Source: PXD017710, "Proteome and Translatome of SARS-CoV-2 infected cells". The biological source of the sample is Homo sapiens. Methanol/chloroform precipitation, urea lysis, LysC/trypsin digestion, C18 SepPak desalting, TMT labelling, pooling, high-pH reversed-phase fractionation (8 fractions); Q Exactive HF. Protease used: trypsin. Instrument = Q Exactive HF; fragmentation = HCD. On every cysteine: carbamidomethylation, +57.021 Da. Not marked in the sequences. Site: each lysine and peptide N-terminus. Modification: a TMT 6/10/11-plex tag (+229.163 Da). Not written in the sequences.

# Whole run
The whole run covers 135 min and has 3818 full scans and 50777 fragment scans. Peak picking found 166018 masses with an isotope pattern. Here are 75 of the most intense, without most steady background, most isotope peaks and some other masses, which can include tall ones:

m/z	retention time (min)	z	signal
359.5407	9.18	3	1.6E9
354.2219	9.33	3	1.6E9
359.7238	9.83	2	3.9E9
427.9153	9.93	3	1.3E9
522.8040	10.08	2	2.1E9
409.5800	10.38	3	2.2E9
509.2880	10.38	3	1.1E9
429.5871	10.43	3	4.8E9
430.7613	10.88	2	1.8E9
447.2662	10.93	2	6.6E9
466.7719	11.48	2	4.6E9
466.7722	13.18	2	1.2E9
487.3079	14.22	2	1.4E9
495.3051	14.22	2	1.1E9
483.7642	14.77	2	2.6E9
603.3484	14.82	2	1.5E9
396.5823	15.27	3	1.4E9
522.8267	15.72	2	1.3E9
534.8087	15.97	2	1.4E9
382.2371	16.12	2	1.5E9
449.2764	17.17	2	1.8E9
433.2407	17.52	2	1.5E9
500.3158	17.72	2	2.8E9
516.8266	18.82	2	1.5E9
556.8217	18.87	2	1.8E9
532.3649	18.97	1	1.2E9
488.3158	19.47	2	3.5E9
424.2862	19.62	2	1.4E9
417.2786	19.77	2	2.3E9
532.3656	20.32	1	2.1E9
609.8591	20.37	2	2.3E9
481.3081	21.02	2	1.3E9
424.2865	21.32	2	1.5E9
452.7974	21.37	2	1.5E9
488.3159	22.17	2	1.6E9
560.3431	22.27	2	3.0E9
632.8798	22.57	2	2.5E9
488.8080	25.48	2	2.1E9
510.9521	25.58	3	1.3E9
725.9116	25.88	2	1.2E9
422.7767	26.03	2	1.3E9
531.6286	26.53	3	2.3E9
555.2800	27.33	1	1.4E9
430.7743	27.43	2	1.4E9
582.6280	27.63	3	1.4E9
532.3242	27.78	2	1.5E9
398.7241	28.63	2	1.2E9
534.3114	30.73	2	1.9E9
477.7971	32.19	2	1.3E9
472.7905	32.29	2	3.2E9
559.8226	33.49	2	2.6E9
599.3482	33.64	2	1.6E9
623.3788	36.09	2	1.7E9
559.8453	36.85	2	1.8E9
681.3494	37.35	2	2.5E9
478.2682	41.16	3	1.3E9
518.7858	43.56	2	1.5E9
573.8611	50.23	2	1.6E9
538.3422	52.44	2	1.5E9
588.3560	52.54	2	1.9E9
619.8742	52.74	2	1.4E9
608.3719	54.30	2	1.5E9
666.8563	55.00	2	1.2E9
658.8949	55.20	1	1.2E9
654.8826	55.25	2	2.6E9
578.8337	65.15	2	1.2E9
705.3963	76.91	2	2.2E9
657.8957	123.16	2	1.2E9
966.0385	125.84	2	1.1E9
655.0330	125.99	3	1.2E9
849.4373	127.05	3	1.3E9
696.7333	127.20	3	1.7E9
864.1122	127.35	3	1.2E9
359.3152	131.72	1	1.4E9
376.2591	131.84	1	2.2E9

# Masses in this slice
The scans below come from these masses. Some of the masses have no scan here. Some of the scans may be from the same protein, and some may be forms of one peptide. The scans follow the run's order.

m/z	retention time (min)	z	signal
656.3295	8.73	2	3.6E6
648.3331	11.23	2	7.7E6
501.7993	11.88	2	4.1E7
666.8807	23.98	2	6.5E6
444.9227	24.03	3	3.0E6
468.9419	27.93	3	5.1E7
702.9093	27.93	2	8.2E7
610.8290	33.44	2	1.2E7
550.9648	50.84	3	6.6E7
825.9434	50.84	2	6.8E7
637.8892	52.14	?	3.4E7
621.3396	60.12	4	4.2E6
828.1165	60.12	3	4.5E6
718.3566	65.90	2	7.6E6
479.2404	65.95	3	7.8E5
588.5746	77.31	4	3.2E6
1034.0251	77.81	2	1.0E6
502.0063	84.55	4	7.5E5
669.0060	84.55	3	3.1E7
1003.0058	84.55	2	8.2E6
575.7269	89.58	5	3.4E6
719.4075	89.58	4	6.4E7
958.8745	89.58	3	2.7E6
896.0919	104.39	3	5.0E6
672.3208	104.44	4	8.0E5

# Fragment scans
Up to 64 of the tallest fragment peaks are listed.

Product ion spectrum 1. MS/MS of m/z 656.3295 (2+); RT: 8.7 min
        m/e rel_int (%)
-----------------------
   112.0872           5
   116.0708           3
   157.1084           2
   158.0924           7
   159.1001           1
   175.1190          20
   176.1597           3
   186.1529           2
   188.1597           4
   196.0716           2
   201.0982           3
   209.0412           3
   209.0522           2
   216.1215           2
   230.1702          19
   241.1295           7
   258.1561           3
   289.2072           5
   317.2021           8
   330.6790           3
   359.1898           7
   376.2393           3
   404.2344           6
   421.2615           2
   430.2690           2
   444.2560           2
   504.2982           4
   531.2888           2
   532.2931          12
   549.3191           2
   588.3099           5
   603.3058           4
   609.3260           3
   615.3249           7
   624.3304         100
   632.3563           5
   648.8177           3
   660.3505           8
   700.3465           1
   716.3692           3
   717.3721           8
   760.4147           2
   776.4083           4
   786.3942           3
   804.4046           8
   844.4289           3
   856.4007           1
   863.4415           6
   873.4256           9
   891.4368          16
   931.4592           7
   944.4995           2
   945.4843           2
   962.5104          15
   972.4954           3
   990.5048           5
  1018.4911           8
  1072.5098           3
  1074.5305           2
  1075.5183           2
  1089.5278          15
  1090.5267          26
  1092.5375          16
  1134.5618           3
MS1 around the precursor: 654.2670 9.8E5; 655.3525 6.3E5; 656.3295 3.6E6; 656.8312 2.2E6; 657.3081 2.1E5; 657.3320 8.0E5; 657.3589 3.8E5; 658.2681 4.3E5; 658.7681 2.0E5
Identified fragments: {"y1 +R": 175.1190, "b1 +S": 317.2021, "b2 +S": 404.2344, "b3 +Q": 532.2931, "b4 +Q": 660.3505, "b5 +G": 717.3721, "b6 +S": 804.4046, "b7 +S": 891.4368, "b8 +V": 990.5048, "y1-H2O": 157.1084, "y1-NH3": 158.0924, "y2-CH4SO": 258.1561, "y4-CH4SO": 444.2560, "y5-CH4SO": 531.2888, "y6-CH4SO": 588.3099, "y7-CH4SO": 716.3692, "y8-CH4SO": 844.4289, "y9-CH4SO": 931.4592, "b5-NH3": 700.3465, "b6-H2O": 786.3942, "b7-H2O": 873.4256, "b8-H2O": 972.4954, "a1": 289.2072, "a2": 376.2393, "a3": 504.2982, "a4": 632.3563, "a6": 776.4083, "a7": 863.4415, "a8": 962.5104, "prec-CH4SO^2+": 624.3304, "immonium R-NH3": 112.0872, "whole tag": 230.1702}
Sequences that fit:
  SSQQGSSVM[+15.9949]R [firm, 99%]
From: Unconventional myosin-VIIb (MYO7B, Q6PIF6)

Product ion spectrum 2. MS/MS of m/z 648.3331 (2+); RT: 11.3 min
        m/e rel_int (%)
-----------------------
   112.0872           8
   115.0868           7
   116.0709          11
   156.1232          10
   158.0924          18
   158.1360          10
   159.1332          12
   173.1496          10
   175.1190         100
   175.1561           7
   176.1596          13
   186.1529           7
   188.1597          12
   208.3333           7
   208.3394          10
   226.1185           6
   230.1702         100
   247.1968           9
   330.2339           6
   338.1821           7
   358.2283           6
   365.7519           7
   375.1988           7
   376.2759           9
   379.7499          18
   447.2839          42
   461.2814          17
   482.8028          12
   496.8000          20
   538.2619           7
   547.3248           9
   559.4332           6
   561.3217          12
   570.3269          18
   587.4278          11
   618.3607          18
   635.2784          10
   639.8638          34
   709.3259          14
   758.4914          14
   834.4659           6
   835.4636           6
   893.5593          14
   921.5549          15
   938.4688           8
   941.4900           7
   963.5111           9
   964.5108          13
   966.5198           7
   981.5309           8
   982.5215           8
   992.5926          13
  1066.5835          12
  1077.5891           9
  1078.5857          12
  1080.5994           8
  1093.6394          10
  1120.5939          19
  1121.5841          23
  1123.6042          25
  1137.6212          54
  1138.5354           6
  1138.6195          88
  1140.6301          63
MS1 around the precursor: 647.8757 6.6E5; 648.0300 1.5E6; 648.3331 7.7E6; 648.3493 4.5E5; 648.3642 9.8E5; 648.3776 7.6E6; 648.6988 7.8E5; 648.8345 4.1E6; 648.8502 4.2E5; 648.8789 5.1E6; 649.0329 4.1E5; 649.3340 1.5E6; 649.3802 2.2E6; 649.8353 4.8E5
Identified fragments: {"y1 +R": 175.1190, "y1-NH3": 158.0924, "immonium R-NH3": 112.0872, "whole tag": 230.1702}
Sequences that fit:
  SSQQGSSVMR [tentative, 60%]
From: Unconventional myosin-VIIb (MYO7B, Q6PIF6), if the peptide is right

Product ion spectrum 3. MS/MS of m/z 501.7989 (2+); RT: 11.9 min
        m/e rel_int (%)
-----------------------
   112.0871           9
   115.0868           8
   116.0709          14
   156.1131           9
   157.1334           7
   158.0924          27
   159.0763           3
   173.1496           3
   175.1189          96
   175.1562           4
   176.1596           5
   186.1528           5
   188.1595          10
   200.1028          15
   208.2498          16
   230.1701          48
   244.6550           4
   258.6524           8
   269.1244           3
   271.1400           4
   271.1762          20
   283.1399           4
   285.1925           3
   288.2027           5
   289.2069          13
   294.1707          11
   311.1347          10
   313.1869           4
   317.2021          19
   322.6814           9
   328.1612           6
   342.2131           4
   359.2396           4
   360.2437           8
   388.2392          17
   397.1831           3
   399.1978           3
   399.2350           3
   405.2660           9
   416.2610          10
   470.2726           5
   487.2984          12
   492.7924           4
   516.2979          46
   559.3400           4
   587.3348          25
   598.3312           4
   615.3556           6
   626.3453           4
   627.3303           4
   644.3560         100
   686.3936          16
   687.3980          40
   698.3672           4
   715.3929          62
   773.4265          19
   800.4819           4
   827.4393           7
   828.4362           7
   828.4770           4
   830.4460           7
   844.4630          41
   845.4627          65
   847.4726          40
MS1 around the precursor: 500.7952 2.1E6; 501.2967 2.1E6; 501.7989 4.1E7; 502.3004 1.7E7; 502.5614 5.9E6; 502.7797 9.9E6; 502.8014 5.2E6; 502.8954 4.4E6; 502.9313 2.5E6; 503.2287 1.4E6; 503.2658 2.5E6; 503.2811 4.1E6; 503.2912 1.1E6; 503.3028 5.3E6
Identified fragments: {"y1 +R": 175.1189, "y2 +I": 288.2027, "y3 +A": 359.2396, "y4 +G": 416.2610, "y5 +A": 487.2984, "y6 +Q": 615.3556, "y7 +A": 686.3936, "b1 +S": 317.2021, "b2 +A": 388.2392, "b3 +Q": 516.2979, "b4 +A": 587.3348, "b5 +G": 644.3560, "b6 +A": 715.3929, "b7 +I": 828.4770, "y1-NH3": 158.0924, "y2-NH3": 271.1762, "y3-NH3": 342.2131, "y4-NH3": 399.2350, "y5-NH3": 470.2726, "y6-NH3": 598.3312, "b5-H2O": 626.3453, "b5-NH3": 627.3303, "b6-NH3": 698.3672, "a1": 289.2069, "a2": 360.2437, "a4": 559.3400, "a6": 687.3980, "a7": 800.4819, "prec-H2O^2+": 492.7924, "int. AQ": 200.1028, "int. AQA": 271.1400, "int. AGAI": 313.1869, "int. AQAG": 328.1612, "immonium R-NH3": 112.0871, "whole tag": 230.1701}
Sequences that fit:
  SAQAGAIR [firm, 99%]
From: Small ribosomal subunit protein uS9m (MRPS9, P82933)

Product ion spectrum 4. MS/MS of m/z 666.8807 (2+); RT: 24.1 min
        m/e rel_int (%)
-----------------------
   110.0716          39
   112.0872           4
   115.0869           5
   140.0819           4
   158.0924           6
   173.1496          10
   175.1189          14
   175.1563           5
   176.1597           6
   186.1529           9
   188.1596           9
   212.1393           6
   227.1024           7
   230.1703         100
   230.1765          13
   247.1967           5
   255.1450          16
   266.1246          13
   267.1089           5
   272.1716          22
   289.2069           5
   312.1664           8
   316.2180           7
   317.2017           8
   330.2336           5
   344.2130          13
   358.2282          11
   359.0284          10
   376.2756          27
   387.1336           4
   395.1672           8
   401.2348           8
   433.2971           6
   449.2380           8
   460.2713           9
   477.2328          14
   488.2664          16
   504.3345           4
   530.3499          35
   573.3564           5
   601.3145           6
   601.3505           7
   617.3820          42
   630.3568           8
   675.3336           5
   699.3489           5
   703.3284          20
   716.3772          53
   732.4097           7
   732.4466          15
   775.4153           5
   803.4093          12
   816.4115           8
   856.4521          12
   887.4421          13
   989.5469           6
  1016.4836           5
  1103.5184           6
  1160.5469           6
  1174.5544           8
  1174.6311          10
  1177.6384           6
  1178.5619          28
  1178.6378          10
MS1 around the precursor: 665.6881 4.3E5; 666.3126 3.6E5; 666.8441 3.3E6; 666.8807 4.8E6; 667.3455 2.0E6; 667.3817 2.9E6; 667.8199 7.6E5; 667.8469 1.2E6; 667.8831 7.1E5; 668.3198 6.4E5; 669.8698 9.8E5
Identified fragments: {"y1 +K": 376.2756, "y2 +G": 433.2971, "y3 +P": 530.3499, "y4 +S": 617.3820, "y5 +D": 732.4097, "y8 +GSL": 989.5469, "b1 +N": 344.2130, "b2 +G": 401.2348, "b3 +S": 488.2664, "b4 +L": 601.3505, "b5 +D": 716.3772, "b6 +S": 803.4093, "b5-NH3": 699.3489, "a1": 316.2180, "a3": 460.2713, "a4": 573.3564, "a6": 775.4153, "whole tag": 230.1703}
Sequences that fit:
  NGSLDSPGK [firm, 99%]
From: Nuclear migration protein nudC (NUDC, Q9Y266)

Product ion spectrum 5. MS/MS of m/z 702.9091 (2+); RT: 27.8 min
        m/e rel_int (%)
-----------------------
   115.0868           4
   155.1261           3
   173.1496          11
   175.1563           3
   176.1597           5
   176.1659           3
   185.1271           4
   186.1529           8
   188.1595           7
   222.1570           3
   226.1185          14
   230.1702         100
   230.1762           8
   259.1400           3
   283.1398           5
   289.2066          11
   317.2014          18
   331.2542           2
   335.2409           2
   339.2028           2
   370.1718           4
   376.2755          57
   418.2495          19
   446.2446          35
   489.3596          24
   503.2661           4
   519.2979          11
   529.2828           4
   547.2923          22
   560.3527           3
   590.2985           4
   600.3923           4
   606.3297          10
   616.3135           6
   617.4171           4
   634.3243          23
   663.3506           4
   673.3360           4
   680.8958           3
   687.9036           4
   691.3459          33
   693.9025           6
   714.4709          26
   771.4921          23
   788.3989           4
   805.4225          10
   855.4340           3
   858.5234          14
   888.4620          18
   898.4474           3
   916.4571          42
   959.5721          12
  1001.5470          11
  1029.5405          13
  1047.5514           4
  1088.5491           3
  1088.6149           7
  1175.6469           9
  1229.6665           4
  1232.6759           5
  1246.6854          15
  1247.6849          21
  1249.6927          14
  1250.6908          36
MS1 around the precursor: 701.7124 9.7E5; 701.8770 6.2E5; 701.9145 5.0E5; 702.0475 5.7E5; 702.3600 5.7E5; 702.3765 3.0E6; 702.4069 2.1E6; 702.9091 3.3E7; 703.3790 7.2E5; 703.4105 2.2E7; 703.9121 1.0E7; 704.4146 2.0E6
Identified fragments: {"y1 +K": 376.2755, "y2 +I": 489.3596, "y3 +Q": 617.4171, "y4 +P": 714.4709, "y5 +G": 771.4921, "y6 +S": 858.5234, "y7 +T": 959.5721, "y8 +E": 1088.6149, "b1 +S": 317.2014, "b2 +E": 446.2446, "b3 +T": 547.2923, "b4 +S": 634.3243, "b5 +G": 691.3459, "b6 +P": 788.3989, "b7 +Q": 916.4571, "b8 +I": 1029.5405, "y3-NH3": 600.3923, "b3-H2O": 529.2828, "b4-H2O": 616.3135, "b5-H2O": 673.3360, "b7-H2O": 898.4474, "a1": 289.2066, "a2": 418.2495, "a3": 519.2979, "a4": 606.3297, "a5": 663.3506, "a7": 888.4620, "a8": 1001.5470, "prec-H2O^2+": 693.9025, "int. PQ": 226.1185, "int. GPQ": 283.1398, "int. PQI": 339.2028, "int. SGPQ": 370.1718, "whole tag": 230.1702}
Sequences that fit:
  SETSGPQIK [firm, 99%]
From: Nuclear migration protein nudC (NUDC, Q9Y266)

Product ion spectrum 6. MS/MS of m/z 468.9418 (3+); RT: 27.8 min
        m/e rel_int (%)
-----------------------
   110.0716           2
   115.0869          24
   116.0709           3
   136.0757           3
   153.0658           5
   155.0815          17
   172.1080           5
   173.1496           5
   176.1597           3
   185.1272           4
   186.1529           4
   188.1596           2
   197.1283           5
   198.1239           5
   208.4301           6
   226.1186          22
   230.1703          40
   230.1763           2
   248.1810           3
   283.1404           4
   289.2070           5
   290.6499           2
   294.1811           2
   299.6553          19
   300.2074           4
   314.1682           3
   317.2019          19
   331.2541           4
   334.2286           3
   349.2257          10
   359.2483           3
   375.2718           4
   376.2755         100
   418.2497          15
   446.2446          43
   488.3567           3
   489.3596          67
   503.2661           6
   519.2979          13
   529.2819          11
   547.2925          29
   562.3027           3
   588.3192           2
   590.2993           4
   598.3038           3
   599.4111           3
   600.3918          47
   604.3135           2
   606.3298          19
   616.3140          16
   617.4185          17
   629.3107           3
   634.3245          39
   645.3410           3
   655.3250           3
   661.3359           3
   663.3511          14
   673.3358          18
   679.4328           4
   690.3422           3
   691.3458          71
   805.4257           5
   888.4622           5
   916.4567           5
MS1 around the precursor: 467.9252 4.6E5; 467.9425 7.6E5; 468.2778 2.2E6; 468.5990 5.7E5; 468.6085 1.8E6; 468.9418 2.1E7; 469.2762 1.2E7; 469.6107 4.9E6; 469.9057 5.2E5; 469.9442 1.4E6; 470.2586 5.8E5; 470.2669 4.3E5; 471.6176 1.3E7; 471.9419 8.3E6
Same neutral mass as scan 5, at another charge and at about the same time. The peaks in common include scan 5's b2, b3, b4, b5, b7, y1, y2 and y3.
Identified fragments: {"y1 +K": 376.2755, "y2 +I": 489.3596, "y3 +Q": 617.4185, "b1 +S": 317.2019, "b2 +E": 446.2446, "b3 +T": 547.2925, "b4 +S": 634.3245, "b5 +G": 691.3458, "b7 +PQ": 916.4567, "y1-NH3": 359.2483, "y3-H2O": 599.4111, "y3-NH3": 600.3918, "y4-NH3^2+": 349.2257, "b3-H2O": 529.2819, "b4-H2O": 616.3140, "b5-H2O": 673.3358, "a1": 289.2070, "a2": 418.2497, "a3": 519.2979, "a4": 606.3298, "a5": 663.3511, "a7": 888.4622, "int. GP": 155.0815, "int. PQ-CO": 198.1239, "int. PQ": 226.1186, "int. GPQ": 283.1404, "whole tag": 230.1703}
Sequences that fit:
  SETSGPQIK [firm, 99%]
From: Nuclear migration protein nudC (NUDC, Q9Y266)

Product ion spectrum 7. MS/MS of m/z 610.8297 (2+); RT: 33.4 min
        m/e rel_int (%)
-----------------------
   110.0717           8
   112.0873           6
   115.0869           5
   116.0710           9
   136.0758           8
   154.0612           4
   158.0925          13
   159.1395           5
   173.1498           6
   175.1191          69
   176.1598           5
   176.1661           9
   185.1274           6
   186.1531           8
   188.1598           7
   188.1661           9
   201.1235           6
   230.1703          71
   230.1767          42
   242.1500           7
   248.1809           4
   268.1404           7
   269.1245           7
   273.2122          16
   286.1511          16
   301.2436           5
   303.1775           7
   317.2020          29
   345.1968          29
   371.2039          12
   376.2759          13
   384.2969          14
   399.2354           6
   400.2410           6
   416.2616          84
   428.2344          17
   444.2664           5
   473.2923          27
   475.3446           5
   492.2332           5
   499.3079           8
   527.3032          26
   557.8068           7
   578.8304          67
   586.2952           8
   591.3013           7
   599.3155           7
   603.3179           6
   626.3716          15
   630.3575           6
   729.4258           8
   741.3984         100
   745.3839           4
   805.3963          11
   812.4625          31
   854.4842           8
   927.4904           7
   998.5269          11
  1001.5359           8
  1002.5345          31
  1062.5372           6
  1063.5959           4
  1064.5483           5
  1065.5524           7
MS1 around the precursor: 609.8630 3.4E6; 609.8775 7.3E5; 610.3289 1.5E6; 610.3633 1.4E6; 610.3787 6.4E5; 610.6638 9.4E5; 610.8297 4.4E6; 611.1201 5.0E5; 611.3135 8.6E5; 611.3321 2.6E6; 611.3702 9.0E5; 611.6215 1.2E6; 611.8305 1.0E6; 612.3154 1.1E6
Identified fragments: {"y1 +R": 175.1191, "y2 +Q": 303.1775, "y3 +I": 416.2616, "y5 +VD": 630.3575, "y6 +V": 729.4258, "b1 +D": 345.1968, "b2 +M[+15.9949]": 492.2332, "b3 +V": 591.3013, "b5 +VD": 805.3963, "y1-NH3": 158.0925, "y2-NH3": 286.1511, "y3-NH3": 399.2354, "y7-CH4SO": 812.4625, "b2-CH4SO": 428.2344, "b3-CH4SO": 527.3032, "b4-CH4SO": 626.3716, "b5-CH4SO": 741.3984, "b6-CH4SO": 854.4842, "a1": 317.2020, "prec-CH4SO^2+": 578.8304, "immonium R-NH3": 112.0873, "whole tag": 230.1703}
Sequences that fit:
  DM[+15.9949]VVDIQR [firm, 99%]
From: Nuclear migration protein nudC (NUDC, Q9Y266)

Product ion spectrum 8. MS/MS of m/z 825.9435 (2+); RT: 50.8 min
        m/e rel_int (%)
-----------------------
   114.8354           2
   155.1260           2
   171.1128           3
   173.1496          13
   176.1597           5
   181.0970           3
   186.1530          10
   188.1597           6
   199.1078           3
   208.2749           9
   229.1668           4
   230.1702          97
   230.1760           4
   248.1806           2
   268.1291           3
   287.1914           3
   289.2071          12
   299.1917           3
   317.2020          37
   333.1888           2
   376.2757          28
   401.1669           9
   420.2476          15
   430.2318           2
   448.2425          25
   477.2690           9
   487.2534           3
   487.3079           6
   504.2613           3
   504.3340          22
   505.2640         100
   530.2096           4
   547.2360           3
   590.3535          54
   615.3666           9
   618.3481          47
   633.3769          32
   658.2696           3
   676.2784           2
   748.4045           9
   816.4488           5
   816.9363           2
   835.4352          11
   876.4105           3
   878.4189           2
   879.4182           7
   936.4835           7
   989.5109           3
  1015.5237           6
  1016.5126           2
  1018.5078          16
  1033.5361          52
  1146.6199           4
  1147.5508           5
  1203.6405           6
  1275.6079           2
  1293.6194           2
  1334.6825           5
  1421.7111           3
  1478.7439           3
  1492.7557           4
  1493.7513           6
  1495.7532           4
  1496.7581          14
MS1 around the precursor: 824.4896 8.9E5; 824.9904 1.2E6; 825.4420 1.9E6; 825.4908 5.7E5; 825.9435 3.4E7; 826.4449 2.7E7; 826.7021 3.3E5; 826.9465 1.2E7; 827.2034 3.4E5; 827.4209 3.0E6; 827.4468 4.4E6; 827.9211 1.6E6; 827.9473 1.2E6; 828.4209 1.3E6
Identified fragments: {"y1 +K": 376.2757, "y2 +Q": 504.3340, "y3 +E": 633.3769, "y4 +D": 748.4045, "y5 +S": 835.4352, "y6 +T": 936.4835, "y7 +P": 1033.5361, "y8 +L": 1146.6199, "y9 +G": 1203.6405, "y10 +M": 1334.6825, "b1 +S": 317.2020, "b2 +M": 448.2425, "b3 +G": 505.2640, "b4 +L": 618.3481, "b6 +PT": 816.4488, "b8 +SD": 1018.5078, "b9 +E": 1147.5508, "b10 +Q": 1275.6079, "y2-NH3": 487.3079, "y3-H2O": 615.3666, "y7-H2O": 1015.5237, "y7-NH3": 1016.5126, "b2-H2O": 430.2318, "b3-H2O": 487.2534, "a1": 289.2071, "a2": 420.2476, "a3": 477.2690, "a4": 590.3535, "prec-H2O^2+": 816.9363, "int. GL": 171.1128, "int. PT-H2O": 181.0970, "int. PT": 199.1078, "int. PTSD": 401.1669, "int. PTSDE": 530.2096, "int. PTSDEQ": 658.2696, "whole tag": 230.1702}
Sequences that fit:
  SMGLPTSDEQK [firm, 99%]
From: Nuclear migration protein nudC (NUDC, Q9Y266)

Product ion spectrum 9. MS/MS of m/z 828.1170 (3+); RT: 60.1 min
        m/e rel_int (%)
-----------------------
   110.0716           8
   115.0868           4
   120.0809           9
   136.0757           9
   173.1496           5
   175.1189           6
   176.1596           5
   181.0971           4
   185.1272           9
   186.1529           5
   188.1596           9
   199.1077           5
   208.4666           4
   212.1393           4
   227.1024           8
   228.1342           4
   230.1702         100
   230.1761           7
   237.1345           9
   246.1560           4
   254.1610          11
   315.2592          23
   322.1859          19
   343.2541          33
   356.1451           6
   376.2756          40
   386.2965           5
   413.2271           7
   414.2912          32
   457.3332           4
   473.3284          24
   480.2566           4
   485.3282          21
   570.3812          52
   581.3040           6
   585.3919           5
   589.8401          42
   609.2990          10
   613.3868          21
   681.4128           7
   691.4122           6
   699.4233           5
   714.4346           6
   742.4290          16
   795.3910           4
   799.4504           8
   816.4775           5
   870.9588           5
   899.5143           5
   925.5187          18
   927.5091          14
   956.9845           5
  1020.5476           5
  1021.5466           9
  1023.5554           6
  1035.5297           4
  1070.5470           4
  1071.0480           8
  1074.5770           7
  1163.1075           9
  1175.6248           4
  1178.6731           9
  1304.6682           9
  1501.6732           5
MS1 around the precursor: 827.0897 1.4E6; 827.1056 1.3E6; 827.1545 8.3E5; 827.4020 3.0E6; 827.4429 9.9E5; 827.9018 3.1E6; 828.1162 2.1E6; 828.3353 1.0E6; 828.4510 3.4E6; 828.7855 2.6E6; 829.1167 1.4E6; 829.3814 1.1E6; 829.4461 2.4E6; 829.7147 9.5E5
Identified fragments: {"y1 +K": 376.2756, "y2 +P": 473.3284, "y3 +P": 570.3812, "y4 +E": 699.4233, "y6 +PE": 925.5187, "y8 +PR": 1178.6731, "y8^2+": 589.8401, "y13^2+": 870.9588, "y17^2+": 1070.5470, "b1 +L": 343.2541, "b2 +A": 414.2912, "b3 +A": 485.3282, "b4 +Q": 613.3868, "b5 +E": 742.4290, "b6 +G": 799.4504, "b7 +Q": 927.5091, "b8 +F": 1074.5770, "b9 +T": 1175.6248, "b10 +E": 1304.6682, "b15^2+": 956.9845, "y4-H2O": 681.4128, "a1": 315.2592, "a2": 386.2965, "a3": 457.3332, "a4": 585.3919, "a5": 714.4346, "a7": 899.5143, "int. EP-CO": 199.1077, "int. EP": 227.1024, "int. PR": 254.1610, "int. PEE": 356.1451, "int. EPRP": 480.2566, "int. PRPEE": 609.2990, "immonium F": 120.0809, "whole tag": 230.1702, "y17^2+ isotope": 1071.0480}
Sequences that fit:
  LAAQEGQFTEPRPEEPPK [firm, 99%]
From: Unconventional myosin-VIIb (MYO7B, Q6PIF6)

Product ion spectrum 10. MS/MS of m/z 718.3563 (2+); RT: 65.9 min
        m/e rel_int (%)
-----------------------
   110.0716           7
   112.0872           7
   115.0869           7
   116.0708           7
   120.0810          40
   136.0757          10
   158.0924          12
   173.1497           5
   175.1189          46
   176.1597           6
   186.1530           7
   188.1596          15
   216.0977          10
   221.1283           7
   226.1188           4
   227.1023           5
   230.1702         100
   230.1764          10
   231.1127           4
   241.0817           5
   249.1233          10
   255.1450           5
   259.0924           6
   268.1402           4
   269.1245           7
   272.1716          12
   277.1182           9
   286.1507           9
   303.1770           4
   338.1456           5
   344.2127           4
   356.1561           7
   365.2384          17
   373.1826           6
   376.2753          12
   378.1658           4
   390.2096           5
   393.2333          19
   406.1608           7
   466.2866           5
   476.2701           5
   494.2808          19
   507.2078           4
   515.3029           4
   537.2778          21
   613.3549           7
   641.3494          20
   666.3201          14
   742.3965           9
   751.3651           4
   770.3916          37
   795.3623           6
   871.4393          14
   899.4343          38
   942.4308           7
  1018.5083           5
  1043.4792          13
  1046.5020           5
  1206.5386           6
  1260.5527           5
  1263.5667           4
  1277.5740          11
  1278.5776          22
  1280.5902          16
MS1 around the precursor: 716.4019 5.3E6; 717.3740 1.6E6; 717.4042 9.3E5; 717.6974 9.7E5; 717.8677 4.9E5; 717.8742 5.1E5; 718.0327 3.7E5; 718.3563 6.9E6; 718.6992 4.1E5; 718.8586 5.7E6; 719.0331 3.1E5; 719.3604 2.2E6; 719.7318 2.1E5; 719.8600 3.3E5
Identified fragments: {"y1 +R": 175.1189, "y2 +Q": 303.1770, "y3 +S": 390.2096, "y4 +F": 537.2778, "y5 +E": 666.3201, "y6 +E": 795.3623, "y7 +F": 942.4308, "y8 +T": 1043.4792, "b1 +Y": 393.2333, "b2 +T": 494.2808, "b3 +F": 641.3494, "b4 +E": 770.3916, "b5 +E": 899.4343, "b6 +F": 1046.5020, "y1-NH3": 158.0924, "y2-NH3": 286.1507, "y3-NH3": 373.1826, "b2-H2O": 476.2701, "a1": 365.2384, "a2": 466.2866, "a3": 613.3549, "a4": 742.3965, "a5": 871.4393, "a6": 1018.5083, "int. SQ": 216.0977, "int. TF-CO": 221.1283, "int. TF-H2O": 231.1127, "int. EE-H2O": 241.0817, "int. TF": 249.1233, "int. EE": 259.0924, "int. FE": 277.1182, "int. TFE": 378.1658, "int. FEE": 406.1608, "int. TFEE": 507.2078, "immonium R-NH3": 112.0872, "immonium F": 120.0810, "immonium Y": 136.0757, "whole tag": 230.1702}
Sequences that fit:
  YTFEEFSQR [firm, 99%]
From: Unconventional myosin-VIIb (MYO7B, Q6PIF6)

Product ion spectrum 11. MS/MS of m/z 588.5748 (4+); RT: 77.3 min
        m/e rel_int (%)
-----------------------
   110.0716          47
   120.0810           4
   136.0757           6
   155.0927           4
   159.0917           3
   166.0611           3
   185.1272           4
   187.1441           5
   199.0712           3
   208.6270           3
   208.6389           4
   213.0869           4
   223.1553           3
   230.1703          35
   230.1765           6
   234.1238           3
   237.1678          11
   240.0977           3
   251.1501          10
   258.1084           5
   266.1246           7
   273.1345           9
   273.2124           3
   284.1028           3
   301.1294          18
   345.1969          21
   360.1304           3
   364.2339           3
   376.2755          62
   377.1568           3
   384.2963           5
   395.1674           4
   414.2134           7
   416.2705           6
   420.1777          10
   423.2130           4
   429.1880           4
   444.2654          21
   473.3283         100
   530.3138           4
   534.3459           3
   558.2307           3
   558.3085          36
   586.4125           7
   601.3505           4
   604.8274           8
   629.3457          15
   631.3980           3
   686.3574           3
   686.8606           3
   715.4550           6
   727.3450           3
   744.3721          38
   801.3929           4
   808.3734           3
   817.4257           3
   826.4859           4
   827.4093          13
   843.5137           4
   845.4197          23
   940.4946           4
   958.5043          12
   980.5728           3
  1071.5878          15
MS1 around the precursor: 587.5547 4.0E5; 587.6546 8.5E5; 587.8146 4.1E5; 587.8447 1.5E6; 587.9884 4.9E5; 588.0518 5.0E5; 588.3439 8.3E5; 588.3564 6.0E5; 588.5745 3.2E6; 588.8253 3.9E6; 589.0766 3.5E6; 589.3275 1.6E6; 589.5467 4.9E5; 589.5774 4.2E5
Identified fragments: {"y1 +K": 376.2755, "y2 +P": 473.3283, "y2^2+": 237.1678, "y3 +L": 586.4125, "y4 +E": 715.4550, "y5 +Q": 843.5137, "y6 +H": 980.5728, "b1 +D": 345.1969, "b2 +V": 444.2654, "b3 +N": 558.3085, "b4 +A": 629.3457, "b5 +D": 744.3721, "b6 +T": 845.4197, "b7 +I": 958.5043, "b8 +L": 1071.5878, "b9^2+ +H": 604.8274, "b10^2+ +Y": 686.3574, "y5-NH3": 826.4859, "b5-NH3": 727.3450, "b6-H2O": 827.4093, "b7-H2O": 940.4946, "a2": 416.2705, "a3": 530.3138, "a4": 601.3505, "a6": 817.4257, "int. LH-CO": 223.1553, "int. QE-H2O": 240.0977, "int. LH": 251.1501, "int. QE": 258.1084, "int. HQ": 266.1246, "int. HY-CO": 273.1345, "int. HY": 301.1294, "int. ILH": 364.2339, "int. HQE-H2O": 377.1568, "int. HQE": 395.1674, "int. LHY": 414.2134, "int. YHQ": 429.1880, "int. YHQE": 558.2307, "immonium H": 110.0716, "immonium Y": 136.0757, "whole tag": 230.1703, "b10^2+ isotope": 686.8606}
Sequences that fit:
  DVNADTILHYHQELPK [firm, 99%]
From: Unconventional myosin-VIIb (MYO7B, Q6PIF6)

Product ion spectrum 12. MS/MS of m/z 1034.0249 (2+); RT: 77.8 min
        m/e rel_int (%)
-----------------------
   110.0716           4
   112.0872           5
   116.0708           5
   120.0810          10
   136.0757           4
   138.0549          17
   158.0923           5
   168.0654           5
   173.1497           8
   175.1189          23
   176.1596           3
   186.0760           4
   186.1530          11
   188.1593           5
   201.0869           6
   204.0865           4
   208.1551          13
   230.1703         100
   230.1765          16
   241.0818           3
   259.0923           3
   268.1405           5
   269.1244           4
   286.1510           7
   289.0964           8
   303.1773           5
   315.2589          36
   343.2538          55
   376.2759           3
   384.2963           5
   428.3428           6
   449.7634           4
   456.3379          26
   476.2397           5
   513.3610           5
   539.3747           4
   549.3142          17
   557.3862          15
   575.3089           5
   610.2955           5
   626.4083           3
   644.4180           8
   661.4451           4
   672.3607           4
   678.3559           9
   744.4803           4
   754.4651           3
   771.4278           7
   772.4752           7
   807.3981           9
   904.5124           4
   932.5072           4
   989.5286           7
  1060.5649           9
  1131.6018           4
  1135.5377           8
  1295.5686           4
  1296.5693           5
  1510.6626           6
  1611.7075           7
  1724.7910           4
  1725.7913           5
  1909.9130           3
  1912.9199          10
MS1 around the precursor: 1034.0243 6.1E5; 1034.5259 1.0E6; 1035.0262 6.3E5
Identified fragments: {"y1 +R": 175.1189, "y2 +Q": 303.1773, "y4 +FV": 549.3142, "y5 +E": 678.3559, "y6 +E": 807.3981, "y10": 1135.5377, "y11 +C": 1295.5686, "y13 +SQ": 1510.6626, "y14 +T": 1611.7075, "y15 +L": 1724.7910, "b1 +L": 343.2538, "b2 +L": 456.3379, "b3 +T": 557.3862, "b4 +S": 644.4180, "b5 +Q": 772.4752, "b6 +C": 932.5072, "b7 +G": 989.5286, "b8 +A": 1060.5649, "b9 +A": 1131.6018, "y1-NH3": 158.0923, "y2-NH3": 286.1510, "b3-H2O": 539.3747, "b4-H2O": 626.4083, "b5-H2O": 754.4651, "a1": 315.2589, "a2": 428.3428, "a5": 744.4803, "a6": 904.5124, "int. AE": 201.0869, "int. EE-H2O": 241.0818, "int. EE": 259.0923, "int. QC": 289.0964, "immonium R-NH3": 112.0872, "immonium F": 120.0810, "whole tag": 230.1703, "y11 isotope": 1296.5693, "y15 isotope": 1725.7913}
Sequences that fit:
  LLTSQCGAAEEEFVQR [firm, 99%]
From: Small ribosomal subunit protein uS9m (MRPS9, P82933)

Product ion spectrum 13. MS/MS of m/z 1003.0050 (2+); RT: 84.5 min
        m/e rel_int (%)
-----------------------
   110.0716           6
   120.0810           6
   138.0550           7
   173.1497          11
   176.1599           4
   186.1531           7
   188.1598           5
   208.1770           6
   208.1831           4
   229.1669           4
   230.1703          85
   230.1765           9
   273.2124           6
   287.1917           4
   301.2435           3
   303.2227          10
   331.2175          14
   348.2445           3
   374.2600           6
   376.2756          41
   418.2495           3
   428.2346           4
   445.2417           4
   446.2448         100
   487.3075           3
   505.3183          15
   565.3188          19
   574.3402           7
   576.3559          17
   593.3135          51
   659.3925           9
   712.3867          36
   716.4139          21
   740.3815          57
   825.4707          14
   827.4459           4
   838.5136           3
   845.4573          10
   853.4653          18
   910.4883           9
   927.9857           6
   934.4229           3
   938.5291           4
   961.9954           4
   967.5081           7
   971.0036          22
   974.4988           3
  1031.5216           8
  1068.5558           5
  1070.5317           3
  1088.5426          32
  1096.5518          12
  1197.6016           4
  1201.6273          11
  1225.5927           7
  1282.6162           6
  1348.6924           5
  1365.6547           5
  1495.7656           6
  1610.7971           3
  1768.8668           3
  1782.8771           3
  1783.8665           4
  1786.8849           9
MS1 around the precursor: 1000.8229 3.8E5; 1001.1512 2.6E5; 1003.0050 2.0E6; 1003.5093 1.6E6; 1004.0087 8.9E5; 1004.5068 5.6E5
Identified fragments: {"y1 +K": 376.2756, "y2 +E": 505.3183, "y3 +A": 576.3559, "b1 +T": 331.2175, "b2 +D": 446.2448, "b3 +F": 593.3135, "b4 +F": 740.3815, "b5 +I": 853.4653, "b6 +G": 910.4883, "b7 +G": 967.5081, "b8 +E": 1096.5518, "b9 +E": 1225.5927, "b10 +G": 1282.6162, "y2-H2O": 487.3075, "y4-CH4SO": 659.3925, "y5-CH4SO": 716.4139, "y6-CH4SO": 845.4573, "y7-CH4SO": 974.4988, "y8-CH4SO": 1031.5216, "y9-CH4SO": 1088.5426, "y10-CH4SO": 1201.6273, "y11-CH4SO": 1348.6924, "y12-CH4SO": 1495.7656, "y13-CH4SO": 1610.7971, "b2-H2O": 428.2346, "b11-CH4SO": 1365.6547, "a1": 303.2227, "a2": 418.2495, "a3": 565.3188, "a4": 712.3867, "a5": 825.4707, "a8": 1068.5558, "a9": 1197.6016, "prec-CH4SO^2+": 971.0036, "immonium F": 120.0810, "whole tag": 230.1703}
Sequences that fit:
  TDFFIGGEEGM[+15.9949]AEK [firm, 99%]
From: Nuclear migration protein nudC (NUDC, Q9Y266)

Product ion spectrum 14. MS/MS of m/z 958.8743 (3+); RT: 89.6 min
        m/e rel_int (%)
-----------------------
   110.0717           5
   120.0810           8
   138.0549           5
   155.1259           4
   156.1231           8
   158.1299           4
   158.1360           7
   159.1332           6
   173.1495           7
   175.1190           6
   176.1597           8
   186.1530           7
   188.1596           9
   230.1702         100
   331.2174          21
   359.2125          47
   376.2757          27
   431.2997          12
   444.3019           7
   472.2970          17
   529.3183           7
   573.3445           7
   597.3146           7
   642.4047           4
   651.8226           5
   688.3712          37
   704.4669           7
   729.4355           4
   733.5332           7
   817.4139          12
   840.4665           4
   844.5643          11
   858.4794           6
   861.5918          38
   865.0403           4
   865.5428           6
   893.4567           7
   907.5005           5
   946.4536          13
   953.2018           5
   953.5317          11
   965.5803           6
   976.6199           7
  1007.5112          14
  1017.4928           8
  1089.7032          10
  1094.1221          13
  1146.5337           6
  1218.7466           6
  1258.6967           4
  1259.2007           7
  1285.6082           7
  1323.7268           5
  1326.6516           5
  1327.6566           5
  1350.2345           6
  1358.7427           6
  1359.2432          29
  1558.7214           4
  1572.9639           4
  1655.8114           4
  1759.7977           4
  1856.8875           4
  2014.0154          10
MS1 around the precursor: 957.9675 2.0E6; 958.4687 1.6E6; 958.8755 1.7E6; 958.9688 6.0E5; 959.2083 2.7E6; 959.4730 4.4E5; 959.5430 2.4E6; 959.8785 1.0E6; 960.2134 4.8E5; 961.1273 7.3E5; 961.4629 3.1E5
Identified fragments: {"y1 +K": 376.2757, "y2 +K": 733.5332, "y3 +Q": 861.5918, "y3^2+": 431.2997, "y4 +D": 976.6199, "y5 +I": 1089.7032, "y6 +E": 1218.7466, "y9 +LQL": 1572.9639, "y10^2+ +R": 865.0403, "y14^2+": 1094.1221, "y17^2+ +LTD": 1258.6967, "b1 +E": 359.2125, "b2 +L": 472.2970, "b3 +T": 573.3445, "b4 +D": 688.3712, "b5 +E": 817.4139, "b6 +E": 946.4536, "b7 +A": 1017.4928, "b8 +E": 1146.5337, "b9^2+ +R": 651.8226, "b13^2+": 893.4567, "b15 +ID": 2014.0154, "b15^2+": 1007.5112, "y3-NH3": 844.5643, "b9-NH3": 1285.6082, "a1": 331.2174, "a2": 444.3019, "prec-NH3^3+": 953.2018, "whole tag": 230.1702, "y10^2+ isotope": 865.5428, "prec-NH3^3+ isotope": 953.5317, "y17^2+ isotope": 1259.2007}
Sequences that fit:
  ELTDEEAERLQLEIDQKK [firm, 99%]
From: Nuclear migration protein nudC (NUDC, Q9Y266)

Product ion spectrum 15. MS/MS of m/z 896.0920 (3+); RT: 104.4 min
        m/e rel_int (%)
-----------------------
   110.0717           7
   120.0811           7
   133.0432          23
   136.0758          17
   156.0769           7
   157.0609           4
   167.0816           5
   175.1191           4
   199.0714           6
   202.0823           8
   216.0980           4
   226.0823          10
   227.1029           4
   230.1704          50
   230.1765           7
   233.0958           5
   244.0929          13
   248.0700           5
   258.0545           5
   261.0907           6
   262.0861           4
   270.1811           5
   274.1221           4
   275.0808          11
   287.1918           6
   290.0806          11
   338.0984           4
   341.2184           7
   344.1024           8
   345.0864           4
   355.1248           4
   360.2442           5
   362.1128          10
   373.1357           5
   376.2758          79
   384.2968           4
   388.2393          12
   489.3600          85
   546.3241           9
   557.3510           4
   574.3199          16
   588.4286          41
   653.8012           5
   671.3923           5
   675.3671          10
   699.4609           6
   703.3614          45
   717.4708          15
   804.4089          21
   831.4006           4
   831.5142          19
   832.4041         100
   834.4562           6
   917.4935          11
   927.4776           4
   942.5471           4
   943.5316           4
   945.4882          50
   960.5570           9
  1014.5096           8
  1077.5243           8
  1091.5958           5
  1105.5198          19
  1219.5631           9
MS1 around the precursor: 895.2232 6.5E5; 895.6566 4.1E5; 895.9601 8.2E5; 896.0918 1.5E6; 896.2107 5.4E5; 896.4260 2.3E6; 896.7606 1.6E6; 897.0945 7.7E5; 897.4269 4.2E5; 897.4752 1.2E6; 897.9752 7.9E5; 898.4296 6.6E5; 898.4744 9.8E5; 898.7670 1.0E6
Identified fragments: {"y1 +K": 376.2758, "y2 +L": 489.3600, "y3 +V": 588.4286, "y4 +E": 717.4708, "y5 +N": 831.5142, "y6 +E": 960.5570, "y7 +M": 1091.5958, "b1 +G": 287.1918, "b2 +T": 388.2393, "b3 +W": 574.3199, "b4 +E": 703.3614, "b5 +E": 832.4041, "b6 +L": 945.4882, "b7 +C": 1105.5198, "b8 +N": 1219.5631, "y4-H2O": 699.4609, "y6-H2O": 942.5471, "y6-NH3": 943.5316, "b6-H2O": 927.4776, "a2": 360.2442, "a3": 546.3241, "a4": 675.3671, "a5": 804.4089, "a6": 917.4935, "a7": 1077.5243, "int. NS": 202.0823, "int. EN-CO": 216.0980, "int. EN-H2O": 226.0823, "int. EM-CO": 233.0958, "int. EN": 244.0929, "int. SC": 248.0700, "int. EM": 261.0907, "int. CE-CO": 262.0861, "int. LC": 274.1221, "int. CN": 275.0808, "int. CE": 290.0806, "int. CNS-H2O": 344.1024, "int. ENE-H2O": 355.1248, "int. CNS": 362.1128, "int. ENE": 373.1357, "immonium C(cam)": 133.0432, "whole tag": 230.1704}
Sequences that fit:
  GTWEELCNSCEMENEVLK [firm, 99%]
From: Fatty acid CoA ligase Acsl3 (ACSL3, O95573)

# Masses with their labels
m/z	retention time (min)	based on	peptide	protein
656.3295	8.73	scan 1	SSQQGSSVM[+15.9949]R	MYO7B
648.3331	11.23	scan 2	SSQQGSSVMR (uncertain)	MYO7B, if the peptide is right
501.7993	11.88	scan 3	SAQAGAIR	MRPS9
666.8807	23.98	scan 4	NGSLDSPGK	NUDC
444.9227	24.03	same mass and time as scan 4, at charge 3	NGSLDSPGK	NUDC
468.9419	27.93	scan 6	SETSGPQIK	NUDC
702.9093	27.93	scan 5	SETSGPQIK	NUDC
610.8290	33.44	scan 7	DM[+15.9949]VVDIQR	NUDC
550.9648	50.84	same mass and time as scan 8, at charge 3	SMGLPTSDEQK	NUDC
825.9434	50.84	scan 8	SMGLPTSDEQK	NUDC
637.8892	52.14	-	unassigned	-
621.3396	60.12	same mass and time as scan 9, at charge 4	LAAQEGQFTEPRPEEPPK	MYO7B
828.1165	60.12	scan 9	LAAQEGQFTEPRPEEPPK	MYO7B
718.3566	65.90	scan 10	YTFEEFSQR	MYO7B
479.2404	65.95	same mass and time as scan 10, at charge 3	YTFEEFSQR	MYO7B
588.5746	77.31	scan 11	DVNADTILHYHQELPK	MYO7B
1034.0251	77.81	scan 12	LLTSQCGAAEEEFVQR	MRPS9
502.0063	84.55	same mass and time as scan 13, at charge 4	TDFFIGGEEGM[+15.9949]AEK	NUDC
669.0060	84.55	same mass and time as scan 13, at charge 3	TDFFIGGEEGM[+15.9949]AEK	NUDC
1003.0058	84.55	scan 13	TDFFIGGEEGM[+15.9949]AEK	NUDC
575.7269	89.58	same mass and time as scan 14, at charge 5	ELTDEEAERLQLEIDQKK	NUDC
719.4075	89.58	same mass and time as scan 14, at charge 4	ELTDEEAERLQLEIDQKK	NUDC
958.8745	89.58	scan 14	ELTDEEAERLQLEIDQKK	NUDC
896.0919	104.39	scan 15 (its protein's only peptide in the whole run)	GTWEELCNSCEMENEVLK	ACSL3 (rests on one peptide)
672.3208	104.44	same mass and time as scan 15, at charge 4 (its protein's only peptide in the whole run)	GTWEELCNSCEMENEVLK	ACSL3 (rests on one peptide)

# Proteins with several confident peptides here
- Scans 1, 9, 10 and 11: 4 peptides of Unconventional myosin-VIIb (MYO7B, Q6PIF6). These scans cover residues 695-703, 1033-1042, 1588-1605 and 1903-1918 of its 2116 residues. Scan 2 may belong here too.
- Scans 3 and 12: 2 peptides of Small ribosomal subunit protein uS9m (MRPS9, P82933). These scans cover residues 228-243 and 338-345 of its 396 residues.
- Scans 4, 5, 6, 7, 8, 13 and 14: 6 peptides of Nuclear migration protein nudC (NUDC, Q9Y266). These scans cover residues 40-53, 97-123, 134-142, 197-204 and 298-308 of its 331 residues.